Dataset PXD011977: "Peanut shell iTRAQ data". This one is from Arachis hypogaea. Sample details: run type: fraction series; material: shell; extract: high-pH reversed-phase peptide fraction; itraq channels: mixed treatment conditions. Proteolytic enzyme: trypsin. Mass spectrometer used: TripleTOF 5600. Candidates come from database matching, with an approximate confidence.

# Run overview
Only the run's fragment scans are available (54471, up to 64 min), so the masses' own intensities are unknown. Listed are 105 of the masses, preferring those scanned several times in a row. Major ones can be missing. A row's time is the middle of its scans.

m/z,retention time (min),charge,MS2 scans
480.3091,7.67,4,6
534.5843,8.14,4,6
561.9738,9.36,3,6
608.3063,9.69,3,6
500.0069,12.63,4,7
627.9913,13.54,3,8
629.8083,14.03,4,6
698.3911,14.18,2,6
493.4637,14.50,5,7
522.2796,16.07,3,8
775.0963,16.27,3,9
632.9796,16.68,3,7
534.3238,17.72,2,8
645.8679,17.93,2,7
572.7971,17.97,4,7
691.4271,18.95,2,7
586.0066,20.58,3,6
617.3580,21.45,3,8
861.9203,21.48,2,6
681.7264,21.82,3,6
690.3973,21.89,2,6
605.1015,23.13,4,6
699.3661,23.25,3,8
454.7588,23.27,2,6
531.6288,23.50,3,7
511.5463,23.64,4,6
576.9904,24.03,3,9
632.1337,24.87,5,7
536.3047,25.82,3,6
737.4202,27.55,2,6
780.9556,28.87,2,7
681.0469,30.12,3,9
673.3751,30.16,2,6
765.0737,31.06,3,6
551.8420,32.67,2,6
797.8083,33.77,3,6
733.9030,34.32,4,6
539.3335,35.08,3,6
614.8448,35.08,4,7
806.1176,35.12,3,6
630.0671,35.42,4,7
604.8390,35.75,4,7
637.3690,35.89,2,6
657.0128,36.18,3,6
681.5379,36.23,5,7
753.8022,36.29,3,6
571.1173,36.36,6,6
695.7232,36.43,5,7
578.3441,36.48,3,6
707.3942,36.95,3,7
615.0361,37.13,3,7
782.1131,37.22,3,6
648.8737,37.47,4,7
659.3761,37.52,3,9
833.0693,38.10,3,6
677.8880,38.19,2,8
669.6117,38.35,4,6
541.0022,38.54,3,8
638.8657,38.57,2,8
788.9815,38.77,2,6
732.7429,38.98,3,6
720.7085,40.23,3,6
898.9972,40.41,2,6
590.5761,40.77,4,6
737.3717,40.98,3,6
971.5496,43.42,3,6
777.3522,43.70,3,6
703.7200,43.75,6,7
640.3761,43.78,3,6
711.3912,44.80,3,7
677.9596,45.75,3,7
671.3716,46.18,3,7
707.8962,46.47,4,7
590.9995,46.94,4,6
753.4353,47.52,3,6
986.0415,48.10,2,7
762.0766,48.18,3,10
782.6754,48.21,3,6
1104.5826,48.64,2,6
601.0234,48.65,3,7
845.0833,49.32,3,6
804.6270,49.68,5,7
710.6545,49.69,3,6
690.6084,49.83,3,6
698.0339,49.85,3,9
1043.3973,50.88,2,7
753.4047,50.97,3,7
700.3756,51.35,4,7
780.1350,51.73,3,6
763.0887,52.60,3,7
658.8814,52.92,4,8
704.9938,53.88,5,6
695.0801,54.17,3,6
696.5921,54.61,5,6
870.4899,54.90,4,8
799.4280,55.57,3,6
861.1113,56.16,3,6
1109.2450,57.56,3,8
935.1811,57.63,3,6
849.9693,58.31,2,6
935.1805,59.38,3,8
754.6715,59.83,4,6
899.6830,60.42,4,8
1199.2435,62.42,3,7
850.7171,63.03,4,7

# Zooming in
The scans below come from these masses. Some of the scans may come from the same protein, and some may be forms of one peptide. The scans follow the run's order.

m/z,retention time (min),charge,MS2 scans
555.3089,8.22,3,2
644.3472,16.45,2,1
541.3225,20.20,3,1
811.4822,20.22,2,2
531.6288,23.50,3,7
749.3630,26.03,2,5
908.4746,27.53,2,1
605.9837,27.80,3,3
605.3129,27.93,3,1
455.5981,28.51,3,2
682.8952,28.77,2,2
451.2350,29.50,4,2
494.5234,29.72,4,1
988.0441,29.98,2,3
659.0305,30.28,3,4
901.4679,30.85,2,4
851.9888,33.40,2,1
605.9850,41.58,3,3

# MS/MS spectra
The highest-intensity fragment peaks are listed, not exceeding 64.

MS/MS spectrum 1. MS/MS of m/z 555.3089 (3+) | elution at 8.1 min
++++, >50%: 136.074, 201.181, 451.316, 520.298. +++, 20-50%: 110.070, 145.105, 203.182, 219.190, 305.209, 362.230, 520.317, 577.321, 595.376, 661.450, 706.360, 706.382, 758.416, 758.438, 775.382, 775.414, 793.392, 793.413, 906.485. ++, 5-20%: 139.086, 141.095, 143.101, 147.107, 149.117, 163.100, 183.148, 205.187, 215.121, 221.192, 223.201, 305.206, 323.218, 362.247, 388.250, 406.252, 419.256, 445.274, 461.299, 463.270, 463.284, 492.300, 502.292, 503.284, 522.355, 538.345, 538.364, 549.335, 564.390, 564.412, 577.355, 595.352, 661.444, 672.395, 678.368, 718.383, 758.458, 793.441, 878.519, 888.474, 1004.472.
Matches:
  (+304.21)-GTGGESIYGSK(+304.21)	99%
From: Peptidyl-prolyl cis-trans isomerase (Ahy_B09g098848, A0A444XS96)
Matched peaks:
| m/z | ion |
|---|---|
| 451.32 | y(1) |
| 538.35 | y(2) |
| 595.38 | y(3) |
| 758.44 | y(4) |
| 362.23 | b(1) |
| 463.28 | b(2) |
| 520.30 | b(3) |
| 577.32 | b(4) |
| 706.36 | b(5) |
| 793.39 | b(6) |
| 906.49 | b(7) |
| 577.36 | y(3)-H2O |
| 445.27 | b(2)-H2O |
| 502.29 | b(3)-H2O |
| 775.38 | b(6)-H2O |
| 888.47 | b(7)-H2O |
| 492.30 | a(3) |
| 678.37 | a(5) |
| 136.07 | imm(Y) |
| 305.21 | intact tag |

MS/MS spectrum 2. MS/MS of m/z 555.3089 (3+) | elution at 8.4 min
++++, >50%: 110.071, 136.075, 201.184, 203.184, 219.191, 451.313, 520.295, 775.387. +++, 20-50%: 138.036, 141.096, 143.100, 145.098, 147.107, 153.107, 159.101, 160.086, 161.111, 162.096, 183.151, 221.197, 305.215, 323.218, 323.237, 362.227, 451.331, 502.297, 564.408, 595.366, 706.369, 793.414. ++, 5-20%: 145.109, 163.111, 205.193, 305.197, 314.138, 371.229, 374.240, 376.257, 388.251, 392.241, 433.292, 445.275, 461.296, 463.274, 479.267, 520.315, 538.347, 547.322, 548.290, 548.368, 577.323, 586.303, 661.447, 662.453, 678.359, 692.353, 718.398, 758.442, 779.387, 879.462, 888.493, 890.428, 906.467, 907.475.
The same precursor as scan 1 and at about the same time. Recurring here: scan 1's b(3), b(4), b(5), b(7), y(1), y(2), y(3) and y(4).
Matches:
  (+304.21)-GTGGESIYGSK(+304.21)	99%
From: Peptidyl-prolyl cis-trans isomerase (Ahy_B09g098848, A0A444XS96)
Matched peaks:
| m/z | ion |
|---|---|
| 451.31 | y(1) |
| 538.35 | y(2) |
| 595.37 | y(3) |
| 758.44 | y(4) |
| 362.23 | b(1) |
| 463.27 | b(2) |
| 520.30 | b(3) |
| 577.32 | b(4) |
| 706.37 | b(5) |
| 793.41 | b(6) |
| 906.47 | b(7) |
| 445.28 | b(2)-H2O |
| 502.30 | b(3)-H2O |
| 775.39 | b(6)-H2O |
| 136.08 | imm(Y) |

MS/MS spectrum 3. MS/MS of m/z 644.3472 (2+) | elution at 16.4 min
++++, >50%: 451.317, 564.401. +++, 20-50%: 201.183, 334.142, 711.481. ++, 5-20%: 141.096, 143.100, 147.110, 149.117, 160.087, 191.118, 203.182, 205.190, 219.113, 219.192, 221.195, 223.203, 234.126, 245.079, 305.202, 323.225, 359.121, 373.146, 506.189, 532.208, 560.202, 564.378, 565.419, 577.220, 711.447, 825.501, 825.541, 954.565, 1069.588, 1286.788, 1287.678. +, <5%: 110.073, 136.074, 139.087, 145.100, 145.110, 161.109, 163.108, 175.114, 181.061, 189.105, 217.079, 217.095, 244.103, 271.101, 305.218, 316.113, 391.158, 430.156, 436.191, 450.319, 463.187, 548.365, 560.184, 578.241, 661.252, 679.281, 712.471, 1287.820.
Matches:
  FADENFIK(+304.21)	99%
From: Peptidyl-prolyl cis-trans isomerase (Ahy_B09g098848, A0A444XS96)
Matched peaks:
| m/z | ion |
|---|---|
| 451.32 | y(1) |
| 564.40 | y(2) |
| 711.48 | y(3) |
| 825.50 | y(4) |
| 954.57 | y(5) |
| 1069.59 | y(6) |
| 219.11 | b(2) |
| 334.14 | b(3) |
| 463.19 | b(4) |
| 577.22 | b(5) |
| 560.20 | b(5)-NH3 |
| 191.12 | a(2) |
| 245.08 | DE internal |
| 316.11 | ADE internal |
| 359.12 | DEN internal |
| 430.16 | ADEN internal |
| 506.19 | DENF internal |

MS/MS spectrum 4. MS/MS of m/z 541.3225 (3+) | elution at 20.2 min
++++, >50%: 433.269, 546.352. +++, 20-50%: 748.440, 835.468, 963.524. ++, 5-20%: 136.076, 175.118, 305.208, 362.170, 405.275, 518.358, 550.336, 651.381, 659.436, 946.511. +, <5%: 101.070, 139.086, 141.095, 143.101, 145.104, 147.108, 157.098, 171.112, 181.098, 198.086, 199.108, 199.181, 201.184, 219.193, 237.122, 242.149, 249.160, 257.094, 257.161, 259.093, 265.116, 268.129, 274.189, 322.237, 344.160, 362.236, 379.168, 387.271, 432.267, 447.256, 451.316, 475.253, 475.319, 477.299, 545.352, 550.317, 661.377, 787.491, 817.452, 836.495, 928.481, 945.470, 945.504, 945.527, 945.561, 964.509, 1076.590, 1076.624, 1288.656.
Matches:
  (+304.21)-QIIQSPTYIVR	99%
From: Peptidase A1 domain-containing protein (Ahy_B10g106266, A0A444XAD6)
Matched peaks:
| m/z | ion |
|---|---|
| 175.12 | y(1) |
| 274.19 | y(2) |
| 387.27 | y(3) |
| 550.34 | y(4) |
| 651.38 | y(5) |
| 748.44 | y(6) |
| 835.47 | y(7) |
| 963.52 | y(8) |
| 1076.62 | y(9) |
| 433.27 | b(1) |
| 546.35 | b(2) |
| 659.44 | b(3) |
| 787.49 | b(4) |
| 257.16 | y(2)-NH3 |
| 817.45 | y(7)-H2O |
| 945.50 | y(8)-H2O |
| 946.51 | y(8)-NH3 |
| 405.28 | a(1) |
| 518.36 | a(2) |
| 171.11 | PT-CO internal |
| 181.10 | PT-H2O internal |
| 199.11 | PT internal |
| 237.12 | TY-CO internal |
| 242.15 | IQ internal |
| 265.12 | TY internal |
| 344.16 | PTY-H2O internal |
| 362.17 | PTY internal |
| 475.25 | PTYI internal |
| 101.07 | imm(Q) |
| 136.08 | imm(Y) |

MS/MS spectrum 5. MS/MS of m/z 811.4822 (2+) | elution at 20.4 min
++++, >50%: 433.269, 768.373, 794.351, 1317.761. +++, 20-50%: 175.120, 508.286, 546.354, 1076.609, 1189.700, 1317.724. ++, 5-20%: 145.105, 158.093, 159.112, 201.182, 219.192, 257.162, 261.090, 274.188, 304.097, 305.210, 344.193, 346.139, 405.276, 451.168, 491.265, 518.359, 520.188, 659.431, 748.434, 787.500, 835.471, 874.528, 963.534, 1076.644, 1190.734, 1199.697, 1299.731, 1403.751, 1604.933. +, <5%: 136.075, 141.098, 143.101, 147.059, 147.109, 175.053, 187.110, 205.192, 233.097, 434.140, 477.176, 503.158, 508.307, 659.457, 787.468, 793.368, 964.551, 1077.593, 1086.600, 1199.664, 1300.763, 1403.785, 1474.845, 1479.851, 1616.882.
The same neutral mass as scan 4, at another charge and at about the same time. Recurring here: that scan's b(3), b(4), y(1), y(2), y(6), y(7), y(8) and y(9).
Matches:
  (+304.21)-QIIQSPTYIVR	99%
From: Peptidase A1 domain-containing protein (Ahy_B10g106266, A0A444XAD6)
Matched peaks:
| m/z | ion |
|---|---|
| 175.12 | y(1) |
| 274.19 | y(2) |
| 748.43 | y(6) |
| 835.47 | y(7) |
| 963.53 | y(8) |
| 1076.61 | y(9) |
| 1189.70 | y(10) |
| 433.27 | b(1) |
| 546.35 | b(2) |
| 659.43 | b(3) |
| 787.50 | b(4) |
| 874.53 | b(5) |
| 158.09 | y(1)-NH3 |
| 257.16 | y(2)-NH3 |
| 405.28 | a(1) |
| 518.36 | a(2) |
| 136.08 | imm(Y) |
| 305.21 | intact tag |

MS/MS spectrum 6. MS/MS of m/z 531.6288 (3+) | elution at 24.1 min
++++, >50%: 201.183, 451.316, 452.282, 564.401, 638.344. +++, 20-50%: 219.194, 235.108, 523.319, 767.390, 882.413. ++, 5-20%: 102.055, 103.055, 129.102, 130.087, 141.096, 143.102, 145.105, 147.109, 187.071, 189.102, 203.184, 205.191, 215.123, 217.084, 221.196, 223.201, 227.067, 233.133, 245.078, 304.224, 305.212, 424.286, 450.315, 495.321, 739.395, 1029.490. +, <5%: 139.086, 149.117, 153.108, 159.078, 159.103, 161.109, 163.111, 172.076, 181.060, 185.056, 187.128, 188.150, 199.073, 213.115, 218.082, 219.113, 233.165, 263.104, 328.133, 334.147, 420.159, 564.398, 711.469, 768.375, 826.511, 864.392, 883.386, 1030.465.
Against scan 3, the neutral mass is about 305.18 Da heavier. Recurring here: that scan's y(1), y(2) and y(3). Shifted by that mass: scan 3's b(5) to 882.41.
Matches:
  (+304.21)-FADEN(+0.98)FIK(+304.21)	99%
From: Peptidyl-prolyl cis-trans isomerase (Ahy_B09g098848, A0A444XS96)
Matched peaks:
| m/z | ion |
|---|---|
| 451.32 | y(1) |
| 564.40 | y(2) |
| 711.47 | y(3) |
| 826.51 | y(4) |
| 452.28 | b(1) |
| 523.32 | b(2) |
| 638.34 | b(3) |
| 767.39 | b(4) |
| 882.41 | b(5) |
| 1029.49 | b(6) |
| 864.39 | b(5)-H2O |
| 424.29 | a(1) |
| 495.32 | a(2) |
| 739.40 | a(4) |
| 159.08 | AD-CO internal |
| 187.07 | AD internal |
| 217.08 | DE-CO internal |
| 227.07 | DE-H2O internal |
| 235.11 | N(+0.98)F-CO internal |
| 245.08 | DE internal |
| 263.10 | N(+0.98)F internal |
| 102.06 | imm(E) |
| 305.21 | intact tag |

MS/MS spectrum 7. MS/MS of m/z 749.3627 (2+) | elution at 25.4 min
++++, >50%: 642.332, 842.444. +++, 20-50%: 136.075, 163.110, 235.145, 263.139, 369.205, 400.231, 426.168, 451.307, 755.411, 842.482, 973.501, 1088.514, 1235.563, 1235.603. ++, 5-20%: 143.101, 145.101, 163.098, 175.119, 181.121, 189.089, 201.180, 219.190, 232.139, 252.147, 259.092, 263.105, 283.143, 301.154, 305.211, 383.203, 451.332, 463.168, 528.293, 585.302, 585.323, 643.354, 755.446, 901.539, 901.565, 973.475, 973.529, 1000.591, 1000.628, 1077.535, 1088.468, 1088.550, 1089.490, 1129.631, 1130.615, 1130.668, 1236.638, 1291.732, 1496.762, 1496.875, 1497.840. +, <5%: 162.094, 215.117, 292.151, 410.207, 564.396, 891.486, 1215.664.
Matches:
  VYFDMSIGGQPAGR	99%
From: a variant or close relative of Peptidyl-prolyl cis-trans isomerase (Ahy_B09g098848, A0A444XS96)
Matched peaks:
| m/z | ion |
|---|---|
| 175.12 | y(1) |
| 232.14 | y(2) |
| 400.23 | y(4) |
| 528.29 | y(5) |
| 585.30 | y(6) |
| 642.33 | y(7) |
| 755.41 | y(8) |
| 842.44 | y(9) |
| 973.50 | y(10) |
| 1088.51 | y(11) |
| 1235.60 | y(12) |
| 263.14 | b(2) |
| 410.21 | b(3) |
| 215.12 | y(2)-NH3 |
| 383.20 | y(4)-NH3 |
| 235.15 | a(2) |
| 263.11 | FD internal |
| 426.17 | YFD internal |
| 136.08 | imm(Y) |

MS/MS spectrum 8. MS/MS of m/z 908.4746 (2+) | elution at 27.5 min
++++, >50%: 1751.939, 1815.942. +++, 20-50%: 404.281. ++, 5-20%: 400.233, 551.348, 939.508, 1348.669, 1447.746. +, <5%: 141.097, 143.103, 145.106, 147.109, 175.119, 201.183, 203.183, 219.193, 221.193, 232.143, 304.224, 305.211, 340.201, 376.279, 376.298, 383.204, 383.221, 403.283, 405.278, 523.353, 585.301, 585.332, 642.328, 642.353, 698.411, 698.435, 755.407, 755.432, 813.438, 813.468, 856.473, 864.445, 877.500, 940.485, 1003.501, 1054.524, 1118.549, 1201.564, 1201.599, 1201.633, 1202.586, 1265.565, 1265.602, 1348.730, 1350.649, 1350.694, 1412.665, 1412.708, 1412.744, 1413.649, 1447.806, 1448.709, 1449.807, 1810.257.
Matches:
  (+304.21)-VFFDM(+15.99)TIGGQPAGR	99%
From: Peptidyl-prolyl cis-trans isomerase (Ahy_B09g098848, A0A444XS96)
Matched peaks:
| m/z | ion |
|---|---|
| 175.12 | y(1) |
| 232.14 | y(2) |
| 400.23 | y(4) |
| 585.30 | y(6) |
| 642.33 | y(7) |
| 755.41 | y(8) |
| 856.47 | y(9) |
| 1003.50 | y(10) |
| 1265.60 | y(12) |
| 1412.67 | y(13) |
| 404.28 | b(1) |
| 551.35 | b(2) |
| 698.41 | b(3) |
| 813.44 | b(4) |
| 383.20 | y(4)-NH3 |
| 1054.52 | y(11)-CH4SO |
| 1201.60 | y(12)-CH4SO |
| 1348.67 | y(13)-CH4SO |
| 376.28 | a(1) |
| 523.35 | a(2) |
| 1815.94 | precursor |
| 305.21 | intact tag |

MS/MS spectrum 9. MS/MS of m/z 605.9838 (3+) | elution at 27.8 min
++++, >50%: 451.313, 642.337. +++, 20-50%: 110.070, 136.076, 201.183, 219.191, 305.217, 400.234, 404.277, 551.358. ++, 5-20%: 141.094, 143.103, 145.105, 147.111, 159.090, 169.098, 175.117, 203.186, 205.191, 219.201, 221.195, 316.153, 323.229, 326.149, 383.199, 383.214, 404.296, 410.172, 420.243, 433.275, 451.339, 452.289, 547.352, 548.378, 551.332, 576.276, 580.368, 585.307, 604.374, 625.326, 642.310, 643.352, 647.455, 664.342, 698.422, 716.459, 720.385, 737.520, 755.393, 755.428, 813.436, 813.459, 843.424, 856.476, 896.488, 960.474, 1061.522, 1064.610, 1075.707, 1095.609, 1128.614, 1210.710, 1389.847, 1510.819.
Same neutral mass as scan 8, at another charge and at about the same time. The peaks in common include that scan's b(2), b(3), b(4), y(1), y(4), y(6), y(7) and y(9).
Matches:
  (+304.21)-VFFDM(+15.99)TIGGQPAGR	99%
From: Peptidyl-prolyl cis-trans isomerase (Ahy_B09g098848, A0A444XS96)
Matched peaks:
| m/z | ion |
|---|---|
| 175.12 | y(1) |
| 400.23 | y(4) |
| 585.31 | y(6) |
| 642.34 | y(7) |
| 755.43 | y(8) |
| 856.48 | y(9) |
| 404.28 | b(1) |
| 551.36 | b(2) |
| 698.42 | b(3) |
| 813.44 | b(4) |
| 960.47 | b(5) |
| 1061.52 | b(6) |
| 383.20 | y(4)-NH3 |
| 896.49 | b(5)-CH4SO |
| 410.17 | FFD internal |

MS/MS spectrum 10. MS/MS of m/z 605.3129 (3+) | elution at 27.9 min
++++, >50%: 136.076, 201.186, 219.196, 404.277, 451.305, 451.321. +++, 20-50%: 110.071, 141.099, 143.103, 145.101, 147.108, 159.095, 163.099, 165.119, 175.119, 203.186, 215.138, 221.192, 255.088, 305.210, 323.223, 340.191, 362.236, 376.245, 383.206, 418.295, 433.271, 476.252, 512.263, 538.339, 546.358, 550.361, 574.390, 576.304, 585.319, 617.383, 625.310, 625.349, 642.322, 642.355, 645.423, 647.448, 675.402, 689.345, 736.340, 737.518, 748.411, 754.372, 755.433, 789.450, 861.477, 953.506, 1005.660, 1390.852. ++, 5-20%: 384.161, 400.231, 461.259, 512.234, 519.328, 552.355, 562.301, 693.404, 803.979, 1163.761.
Matches:
  (+304.21)-QLENAEAEISSYR	90%
From: Uncharacterized protein (Ahy_A02g008543, A0A445EEW4)
Matched peaks:
| m/z | ion |
|---|---|
| 175.12 | y(1) |
| 754.37 | y(6) |
| 433.27 | b(1) |
| 546.36 | b(2) |
| 675.40 | b(3) |
| 789.45 | b(4) |
| 136.08 | imm(Y) |

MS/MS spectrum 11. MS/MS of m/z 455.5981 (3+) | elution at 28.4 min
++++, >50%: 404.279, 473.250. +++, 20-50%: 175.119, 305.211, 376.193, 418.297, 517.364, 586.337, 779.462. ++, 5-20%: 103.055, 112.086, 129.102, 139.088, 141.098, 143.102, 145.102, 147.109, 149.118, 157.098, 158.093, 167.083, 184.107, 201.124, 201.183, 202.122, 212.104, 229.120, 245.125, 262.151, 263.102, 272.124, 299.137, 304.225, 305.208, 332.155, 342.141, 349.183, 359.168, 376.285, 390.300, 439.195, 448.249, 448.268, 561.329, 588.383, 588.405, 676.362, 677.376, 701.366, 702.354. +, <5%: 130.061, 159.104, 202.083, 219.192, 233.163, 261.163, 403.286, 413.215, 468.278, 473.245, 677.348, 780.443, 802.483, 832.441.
Matches:
  (+304.21)-VLFDIPNSR	99%
From: Peptidase A1 domain-containing protein (Ahy_B10g106266, A0A444XAD6)
Matched peaks:
| m/z | ion |
|---|---|
| 175.12 | y(1) |
| 262.15 | y(2) |
| 376.19 | y(3) |
| 473.25 | y(4) |
| 586.34 | y(5) |
| 701.37 | y(6) |
| 404.28 | b(1) |
| 517.36 | b(2) |
| 779.46 | b(4) |
| 158.09 | y(1)-NH3 |
| 245.13 | y(2)-NH3 |
| 359.17 | y(3)-NH3 |
| 376.29 | a(1) |
| 299.14 | PNS internal |
| 112.09 | imm(R-NH3) |
| 305.21 | intact tag |

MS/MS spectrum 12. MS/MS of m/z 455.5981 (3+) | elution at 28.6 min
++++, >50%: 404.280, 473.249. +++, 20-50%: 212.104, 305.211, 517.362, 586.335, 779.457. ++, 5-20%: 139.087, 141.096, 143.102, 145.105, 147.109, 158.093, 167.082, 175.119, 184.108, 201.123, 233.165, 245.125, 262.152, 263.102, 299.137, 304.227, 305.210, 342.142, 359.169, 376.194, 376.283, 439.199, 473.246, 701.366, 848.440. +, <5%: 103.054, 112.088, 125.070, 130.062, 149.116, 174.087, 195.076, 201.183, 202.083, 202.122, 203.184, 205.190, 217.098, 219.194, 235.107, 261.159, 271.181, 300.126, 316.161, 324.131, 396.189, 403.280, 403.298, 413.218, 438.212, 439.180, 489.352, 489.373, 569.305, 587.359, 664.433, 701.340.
The same precursor as scan 11 and at about the same time. Shared peaks include scan 11's b(2), b(4), y(1), y(2), y(3), y(4), y(5) and y(6).
Matches:
  (+304.21)-VLFDIPNSR	99%
From: Peptidase A1 domain-containing protein (Ahy_B10g106266, A0A444XAD6)
Matched peaks:
| m/z | ion |
|---|---|
| 175.12 | y(1) |
| 262.15 | y(2) |
| 376.19 | y(3) |
| 473.25 | y(4) |
| 586.34 | y(5) |
| 701.37 | y(6) |
| 848.44 | y(7) |
| 404.28 | b(1) |
| 517.36 | b(2) |
| 664.43 | b(3) |
| 779.46 | b(4) |
| 158.09 | y(1)-NH3 |
| 245.13 | y(2)-NH3 |
| 359.17 | y(3)-NH3 |
| 569.31 | y(5)-NH3 |
| 376.28 | a(1) |
| 489.37 | a(2) |
| 174.09 | NS-CO internal |
| 184.11 | PN-CO internal |
| 202.08 | NS internal |
| 212.10 | PN internal |
| 233.17 | LF-CO internal |
| 235.11 | FD-CO internal |
| 261.16 | LF internal |
| 263.10 | FD internal |
| 299.14 | PNS internal |
| 112.09 | imm(R-NH3) |
| 305.21 | intact tag |

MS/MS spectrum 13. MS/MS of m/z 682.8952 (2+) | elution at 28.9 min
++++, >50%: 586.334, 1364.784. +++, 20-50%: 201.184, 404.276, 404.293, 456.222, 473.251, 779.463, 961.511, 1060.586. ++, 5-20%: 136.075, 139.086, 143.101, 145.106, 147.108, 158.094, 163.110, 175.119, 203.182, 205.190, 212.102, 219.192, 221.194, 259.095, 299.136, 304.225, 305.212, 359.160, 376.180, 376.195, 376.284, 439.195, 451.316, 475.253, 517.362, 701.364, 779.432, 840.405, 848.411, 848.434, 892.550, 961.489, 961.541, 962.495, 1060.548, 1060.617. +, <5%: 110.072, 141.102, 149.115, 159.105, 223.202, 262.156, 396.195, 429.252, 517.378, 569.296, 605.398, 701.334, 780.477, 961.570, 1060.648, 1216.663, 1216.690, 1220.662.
Same neutral mass as scan 11, at another charge. The peaks in common include scan 11's b(2), b(4), y(1), y(2), y(3), y(4), y(5) and y(6).
Matches:
  (+304.21)-VLFDIPNSR	99%
From: Peptidase A1 domain-containing protein (Ahy_B10g106266, A0A444XAD6)
Matched peaks:
| m/z | ion |
|---|---|
| 175.12 | y(1) |
| 262.16 | y(2) |
| 376.20 | y(3) |
| 473.25 | y(4) |
| 586.33 | y(5) |
| 701.36 | y(6) |
| 848.43 | y(7) |
| 961.51 | y(8) |
| 404.28 | b(1) |
| 517.36 | b(2) |
| 779.46 | b(4) |
| 892.55 | b(5) |
| 158.09 | y(1)-NH3 |
| 359.16 | y(3)-NH3 |
| 456.22 | y(4)-NH3 |
| 569.30 | y(5)-NH3 |
| 376.28 | a(1) |
| 1364.78 | precursor |
| 212.10 | PN internal |
| 299.14 | PNS internal |
| 305.21 | intact tag |

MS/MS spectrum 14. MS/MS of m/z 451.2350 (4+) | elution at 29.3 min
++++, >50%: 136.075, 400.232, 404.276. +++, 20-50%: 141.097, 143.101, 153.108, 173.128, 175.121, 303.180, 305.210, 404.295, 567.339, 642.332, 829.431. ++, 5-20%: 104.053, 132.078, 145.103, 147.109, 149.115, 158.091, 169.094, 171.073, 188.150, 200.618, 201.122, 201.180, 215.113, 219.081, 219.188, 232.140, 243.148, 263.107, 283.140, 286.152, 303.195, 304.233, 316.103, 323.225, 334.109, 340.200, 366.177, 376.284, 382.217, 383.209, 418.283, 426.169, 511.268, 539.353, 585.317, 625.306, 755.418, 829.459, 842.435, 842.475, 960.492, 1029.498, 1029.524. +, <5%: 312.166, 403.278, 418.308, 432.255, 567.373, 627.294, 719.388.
Against scan 7, this peptide measures about 304.20 Da heavier. Recurring here: that scan's y(1), y(2), y(4), y(6), y(7), y(8) and y(9). Shifted by that mass: scan 7's b(2) to 567.34.
Matches:
  (+304.21)-VYFDMSIGGQPAGR	99%
From: a variant or close relative of Peptidyl-prolyl cis-trans isomerase (Ahy_B09g098848, A0A444XS96)
Matched peaks:
| m/z | ion |
|---|---|
| 175.12 | y(1) |
| 232.14 | y(2) |
| 303.18 | y(3) |
| 400.23 | y(4) |
| 200.62 | y(4) 2+ |
| 585.32 | y(6) |
| 642.33 | y(7) |
| 755.42 | y(8) |
| 842.44 | y(9) |
| 404.28 | b(1) |
| 567.34 | b(2) |
| 829.43 | b(4) |
| 960.49 | b(5) |
| 158.09 | y(1)-NH3 |
| 215.11 | y(2)-NH3 |
| 286.15 | y(3)-NH3 |
| 382.22 | y(4)-H2O |
| 383.21 | y(4)-NH3 |
| 511.27 | y(5)-NH3 |
| 625.31 | y(7)-NH3 |
| 1029.50 | b(6)-H2O |
| 376.28 | a(1) |
| 539.35 | a(2) |
| 173.13 | SI-CO internal |
| 201.12 | SI internal |
| 219.08 | MS internal |
| 283.14 | GQP internal |
| 334.11 | DMS internal |
| 426.17 | YFD internal |
| 104.05 | imm(M) |
| 136.08 | imm(Y) |
| 305.21 | intact tag |

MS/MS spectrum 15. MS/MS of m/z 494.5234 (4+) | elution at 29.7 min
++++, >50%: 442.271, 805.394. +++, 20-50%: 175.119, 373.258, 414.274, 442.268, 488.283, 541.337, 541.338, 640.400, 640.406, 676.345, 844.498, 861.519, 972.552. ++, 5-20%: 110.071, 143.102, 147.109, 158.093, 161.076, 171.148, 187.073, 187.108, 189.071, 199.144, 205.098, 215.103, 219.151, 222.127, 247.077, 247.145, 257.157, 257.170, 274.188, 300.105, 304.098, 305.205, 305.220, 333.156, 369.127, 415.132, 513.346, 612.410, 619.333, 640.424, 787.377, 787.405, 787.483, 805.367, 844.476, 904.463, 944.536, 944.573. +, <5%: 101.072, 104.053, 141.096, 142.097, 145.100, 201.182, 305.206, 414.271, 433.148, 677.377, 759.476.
Matches:
  (+304.21)-HVVFGQVVEGMDVVR	99%
From: a variant or close relative of Peptidyl-prolyl cis-trans isomerase (Ahy_B09g098848, A0A444XS96)
Matched peaks:
| m/z | ion |
|---|---|
| 175.12 | y(1) |
| 274.19 | y(2) |
| 373.26 | y(3) |
| 488.28 | y(4) |
| 619.33 | y(5) |
| 676.35 | y(6) |
| 805.39 | y(7) |
| 904.46 | y(8) |
| 442.27 | b(1) |
| 541.34 | b(2) |
| 640.41 | b(3) |
| 787.48 | b(4) |
| 844.50 | b(5) |
| 972.55 | b(6) |
| 158.09 | y(1)-NH3 |
| 257.16 | y(2)-NH3 |
| 787.38 | y(7)-H2O |
| 414.27 | a(1) |
| 513.35 | a(2) |
| 612.41 | a(3) |
| 161.08 | GM-CO internal |
| 171.15 | VV-CO internal |
| 187.07 | EG internal |
| 187.11 | DV-CO internal |
| 189.07 | GM internal |
| 199.14 | VV internal |
| 205.10 | FG internal |
| 215.10 | DV internal |
| 219.15 | VF-CO internal |
| 247.08 | MD internal |
| 247.15 | VF internal |
| 304.10 | GMD internal |
| 333.16 | FGQ internal |
| 101.07 | imm(Q) |
| 104.05 | imm(M) |
| 110.07 | imm(H) |

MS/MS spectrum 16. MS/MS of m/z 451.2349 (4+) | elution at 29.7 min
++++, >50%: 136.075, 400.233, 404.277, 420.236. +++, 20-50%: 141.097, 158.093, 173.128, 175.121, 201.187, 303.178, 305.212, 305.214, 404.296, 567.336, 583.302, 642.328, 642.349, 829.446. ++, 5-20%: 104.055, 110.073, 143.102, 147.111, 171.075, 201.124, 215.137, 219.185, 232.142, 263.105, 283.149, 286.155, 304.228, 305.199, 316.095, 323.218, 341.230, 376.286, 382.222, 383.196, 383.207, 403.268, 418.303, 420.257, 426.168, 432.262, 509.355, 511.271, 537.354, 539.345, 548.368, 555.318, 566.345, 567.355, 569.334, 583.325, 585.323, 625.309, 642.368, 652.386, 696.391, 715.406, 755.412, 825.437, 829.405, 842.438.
The same precursor as scan 14 and at about the same time. The peaks in common include that scan's b(4), y(1), y(2), y(3), y(4), y(7), y(8) and y(9).
Matches:
  (+304.21)-VYFDMSIGGQPAGR	99%
From: a variant or close relative of Peptidyl-prolyl cis-trans isomerase (Ahy_B09g098848, A0A444XS96)
Matched peaks:
| m/z | ion |
|---|---|
| 175.12 | y(1) |
| 232.14 | y(2) |
| 303.18 | y(3) |
| 400.23 | y(4) |
| 642.33 | y(7) |
| 755.41 | y(8) |
| 842.44 | y(9) |
| 404.28 | b(1) |
| 567.34 | b(2) |
| 829.45 | b(4) |
| 158.09 | y(1)-NH3 |
| 286.16 | y(3)-NH3 |
| 383.21 | y(4)-NH3 |
| 511.27 | y(5)-NH3 |
| 625.31 | y(7)-NH3 |
| 825.44 | y(9)-NH3 |
| 696.39 | b(3)-H2O |
| 376.29 | a(1) |
| 539.35 | a(2) |
| 173.13 | SI-CO internal |
| 201.12 | SI internal |
| 426.17 | YFD internal |
| 104.06 | imm(M) |
| 136.08 | imm(Y) |
| 305.21 | intact tag |

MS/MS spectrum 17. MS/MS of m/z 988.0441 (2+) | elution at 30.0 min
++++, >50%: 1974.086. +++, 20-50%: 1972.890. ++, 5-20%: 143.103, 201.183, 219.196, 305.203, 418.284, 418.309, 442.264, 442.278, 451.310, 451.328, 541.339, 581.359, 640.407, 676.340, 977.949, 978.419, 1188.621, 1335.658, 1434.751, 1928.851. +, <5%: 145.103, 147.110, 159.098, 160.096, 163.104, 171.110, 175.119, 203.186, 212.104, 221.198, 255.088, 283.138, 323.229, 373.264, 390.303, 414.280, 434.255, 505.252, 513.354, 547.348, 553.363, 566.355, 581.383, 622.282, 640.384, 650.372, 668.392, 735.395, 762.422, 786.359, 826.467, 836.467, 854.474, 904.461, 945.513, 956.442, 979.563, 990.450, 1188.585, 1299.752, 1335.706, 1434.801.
The same neutral mass as scan 15, at another charge and at about the same time. The peaks in common include that scan's b(1), b(2), b(3), y(1), y(6) and y(8).
Matches:
  (+304.21)-HVVFGQVVEGMDVVR	99%
From: a variant or close relative of Peptidyl-prolyl cis-trans isomerase (Ahy_B09g098848, A0A444XS96)
Matched peaks:
| m/z | ion |
|---|---|
| 175.12 | y(1) |
| 676.34 | y(6) |
| 904.46 | y(8) |
| 1188.62 | y(11) |
| 1335.66 | y(12) |
| 1434.75 | y(13) |
| 442.28 | b(1) |
| 541.34 | b(2) |
| 640.41 | b(3) |
| 1299.75 | b(9) |
| 650.37 | b(9) 2+ |
| 735.40 | b(11)-H2O 2+ |
| 414.28 | a(1) |
| 513.35 | a(2) |

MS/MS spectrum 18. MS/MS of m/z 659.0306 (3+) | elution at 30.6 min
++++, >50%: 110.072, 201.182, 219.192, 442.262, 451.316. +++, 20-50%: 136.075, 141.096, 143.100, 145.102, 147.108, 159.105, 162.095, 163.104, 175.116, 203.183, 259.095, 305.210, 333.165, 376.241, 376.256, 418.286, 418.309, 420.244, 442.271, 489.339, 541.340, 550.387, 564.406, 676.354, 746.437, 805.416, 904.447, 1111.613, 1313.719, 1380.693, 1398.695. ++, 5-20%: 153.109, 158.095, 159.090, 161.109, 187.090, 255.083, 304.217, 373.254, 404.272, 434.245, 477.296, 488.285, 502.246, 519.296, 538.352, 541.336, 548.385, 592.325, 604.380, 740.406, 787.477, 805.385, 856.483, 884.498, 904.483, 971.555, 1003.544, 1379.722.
The same neutral mass as scan 17, in a different charge state. Recurring here: that scan's b(1), b(2), y(1), y(6) and y(8).
Matches:
  (+304.21)-HVVFGQVVEGMDVVR	99%
From: a variant or close relative of Peptidyl-prolyl cis-trans isomerase (Ahy_B09g098848, A0A444XS96)
Matched peaks:
| m/z | ion |
|---|---|
| 175.12 | y(1) |
| 373.25 | y(3) |
| 488.29 | y(4) |
| 676.35 | y(6) |
| 805.39 | y(7) |
| 904.45 | y(8) |
| 442.27 | b(1) |
| 541.34 | b(2) |
| 787.48 | b(4) |
| 158.10 | y(1)-NH3 |
| 110.07 | imm(H) |
| 305.21 | intact tag |

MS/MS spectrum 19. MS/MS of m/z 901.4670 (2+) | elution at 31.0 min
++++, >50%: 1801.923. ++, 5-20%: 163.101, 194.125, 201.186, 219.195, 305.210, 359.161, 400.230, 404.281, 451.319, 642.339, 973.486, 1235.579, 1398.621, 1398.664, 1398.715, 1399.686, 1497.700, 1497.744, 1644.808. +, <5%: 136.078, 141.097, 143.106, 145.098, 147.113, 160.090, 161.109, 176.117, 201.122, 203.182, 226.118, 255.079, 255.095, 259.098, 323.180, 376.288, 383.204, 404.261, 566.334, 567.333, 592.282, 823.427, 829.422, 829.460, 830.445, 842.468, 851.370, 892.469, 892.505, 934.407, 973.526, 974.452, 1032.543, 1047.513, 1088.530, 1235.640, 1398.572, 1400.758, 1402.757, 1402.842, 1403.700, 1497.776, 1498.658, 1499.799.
The same neutral mass as scan 14, in a different charge state, but 2 min later. Shared peaks include scan 14's b(1), y(4) and y(7).
Matches:
  (+304.21)-VYFDMSIGGQPAGR	99%
From: a variant or close relative of Peptidyl-prolyl cis-trans isomerase (Ahy_B09g098848, A0A444XS96)
Matched peaks:
| m/z | ion |
|---|---|
| 400.23 | y(4) |
| 642.34 | y(7) |
| 973.49 | y(10) |
| 1088.53 | y(11) |
| 1235.58 | y(12) |
| 1398.66 | y(13) |
| 404.28 | b(1) |
| 1047.51 | b(6) |
| 383.20 | y(4)-NH3 |
| 376.29 | a(1) |
| 892.47 | precursor-H2O 2+ |
| 1801.92 | precursor |
| 136.08 | imm(Y) |
| 305.21 | intact tag |

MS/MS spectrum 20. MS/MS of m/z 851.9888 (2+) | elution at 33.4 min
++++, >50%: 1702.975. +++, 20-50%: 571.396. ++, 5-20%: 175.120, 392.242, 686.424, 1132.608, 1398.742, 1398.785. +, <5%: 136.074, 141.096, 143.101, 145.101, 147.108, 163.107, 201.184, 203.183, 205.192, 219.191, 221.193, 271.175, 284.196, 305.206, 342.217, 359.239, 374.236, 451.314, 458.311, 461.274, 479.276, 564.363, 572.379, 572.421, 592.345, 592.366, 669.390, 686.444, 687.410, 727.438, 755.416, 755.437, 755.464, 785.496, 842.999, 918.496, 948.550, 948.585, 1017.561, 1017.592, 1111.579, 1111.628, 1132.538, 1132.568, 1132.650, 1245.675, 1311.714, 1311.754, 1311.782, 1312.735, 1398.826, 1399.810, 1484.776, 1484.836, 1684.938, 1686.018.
Matches:
  (+304.21)-SSLYYVN(+0.98)LVAIR	99%
From: Peptidase A1 domain-containing protein (Ahy_B10g106266, A0A444XAD6)
Matched peaks:
| m/z | ion |
|---|---|
| 175.12 | y(1) |
| 359.24 | y(3) |
| 458.31 | y(4) |
| 571.40 | y(5) |
| 686.42 | y(6) |
| 785.50 | y(7) |
| 948.55 | y(8) |
| 1111.63 | y(9) |
| 1311.71 | y(11) |
| 392.24 | b(1) |
| 479.28 | b(2) |
| 592.37 | b(3) |
| 755.42 | b(4) |
| 918.50 | b(5) |
| 1017.56 | b(6) |
| 1132.57 | b(7) |
| 1245.68 | b(8) |
| 271.18 | y(2)-NH3 |
| 342.22 | y(3)-NH3 |
| 669.39 | y(6)-NH3 |
| 461.27 | b(2)-H2O |
| 1398.74 | b(10)-NH3 |
| 564.36 | a(3) |
| 843.00 | precursor-H2O 2+ |
| 1702.98 | precursor |
| 284.20 | LVA internal |
| 136.07 | imm(Y) |

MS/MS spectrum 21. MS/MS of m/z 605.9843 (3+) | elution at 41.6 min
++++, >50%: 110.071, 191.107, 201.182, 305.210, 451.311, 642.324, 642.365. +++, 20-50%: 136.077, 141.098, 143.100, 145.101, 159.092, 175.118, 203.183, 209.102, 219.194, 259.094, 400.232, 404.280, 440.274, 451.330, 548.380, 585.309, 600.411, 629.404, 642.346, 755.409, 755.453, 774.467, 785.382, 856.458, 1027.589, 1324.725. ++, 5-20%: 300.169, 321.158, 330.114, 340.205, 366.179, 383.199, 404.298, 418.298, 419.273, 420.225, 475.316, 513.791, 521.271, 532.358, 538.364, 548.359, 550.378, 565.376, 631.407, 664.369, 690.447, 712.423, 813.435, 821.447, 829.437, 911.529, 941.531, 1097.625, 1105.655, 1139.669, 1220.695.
The same precursor as scan 9, but 14 min later. Shared peaks include that scan's b(1), b(4), y(1), y(4), y(6), y(7) and y(9).
Matches:
  (+304.21)-VFFDM(+15.99)TIGGQPAGR	99%
From: Peptidyl-prolyl cis-trans isomerase (Ahy_B09g098848, A0A444XS96)
Matched peaks:
| m/z | ion |
|---|---|
| 175.12 | y(1) |
| 400.23 | y(4) |
| 585.31 | y(6) |
| 642.32 | y(7) |
| 755.41 | y(8) |
| 856.46 | y(9) |
| 404.28 | b(1) |
| 813.44 | b(4) |
| 383.20 | y(4)-NH3 |
| 420.23 | y(9)-NH3 2+ |
| 305.21 | intact tag |

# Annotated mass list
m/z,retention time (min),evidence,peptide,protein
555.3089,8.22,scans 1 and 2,(+304.21)-GTGGESIYGSK(+304.21),Peptidyl-prolyl cis-trans isomerase (A0A444XS96)
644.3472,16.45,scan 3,FADENFIK(+304.21),Peptidyl-prolyl cis-trans isomerase (A0A444XS96)
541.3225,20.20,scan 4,(+304.21)-QIIQSPTYIVR,Peptidase A1 domain-containing protein (A0A444XAD6)
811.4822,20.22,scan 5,(+304.21)-QIIQSPTYIVR,Peptidase A1 domain-containing protein (A0A444XAD6)
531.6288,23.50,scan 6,(+304.21)-FADEN(+0.98)FIK(+304.21),Peptidyl-prolyl cis-trans isomerase (A0A444XS96)
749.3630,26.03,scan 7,VYFDMSIGGQPAGR,a variant or close relative of Peptidyl-prolyl cis-trans isomerase (A0A444XS96)
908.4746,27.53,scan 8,(+304.21)-VFFDM(+15.99)TIGGQPAGR,Peptidyl-prolyl cis-trans isomerase (A0A444XS96)
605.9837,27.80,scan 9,(+304.21)-VFFDM(+15.99)TIGGQPAGR,Peptidyl-prolyl cis-trans isomerase (A0A444XS96)
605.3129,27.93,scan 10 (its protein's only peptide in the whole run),(+304.21)-QLENAEAEISSYR,Uncharacterized protein (A0A445EEW4) (rests on one peptide)
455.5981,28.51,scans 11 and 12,(+304.21)-VLFDIPNSR,Peptidase A1 domain-containing protein (A0A444XAD6)
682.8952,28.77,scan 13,(+304.21)-VLFDIPNSR,Peptidase A1 domain-containing protein (A0A444XAD6)
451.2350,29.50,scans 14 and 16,(+304.21)-VYFDMSIGGQPAGR,a variant or close relative of Peptidyl-prolyl cis-trans isomerase (A0A444XS96)
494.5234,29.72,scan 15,(+304.21)-HVVFGQVVEGMDVVR,a variant or close relative of Peptidyl-prolyl cis-trans isomerase (A0A444XS96)
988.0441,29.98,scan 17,(+304.21)-HVVFGQVVEGMDVVR,a variant or close relative of Peptidyl-prolyl cis-trans isomerase (A0A444XS96)
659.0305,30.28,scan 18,(+304.21)-HVVFGQVVEGMDVVR,a variant or close relative of Peptidyl-prolyl cis-trans isomerase (A0A444XS96)
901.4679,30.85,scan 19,(+304.21)-VYFDMSIGGQPAGR,a variant or close relative of Peptidyl-prolyl cis-trans isomerase (A0A444XS96)
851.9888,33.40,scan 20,(+304.21)-SSLYYVN(+0.98)LVAIR,Peptidase A1 domain-containing protein (A0A444XAD6)
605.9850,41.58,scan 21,(+304.21)-VFFDM(+15.99)TIGGQPAGR,Peptidyl-prolyl cis-trans isomerase (A0A444XS96)

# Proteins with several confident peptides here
- Scans 1, 2, 3, 6, 7, 8, 9, 14, 15, 16, 17, 18, 19 and 21: 5 peptides of Peptidyl-prolyl cis-trans isomerase (Ahy_B09g098848, A0A444XS96) or of its close relatives.
- Scans 4, 5, 11, 12, 13 and 20: 3 peptides of Peptidase A1 domain-containing protein (Ahy_B10g106266, A0A444XAD6). These scans cover residues 72-82, 258-269 and 391-399 of its 409 residues.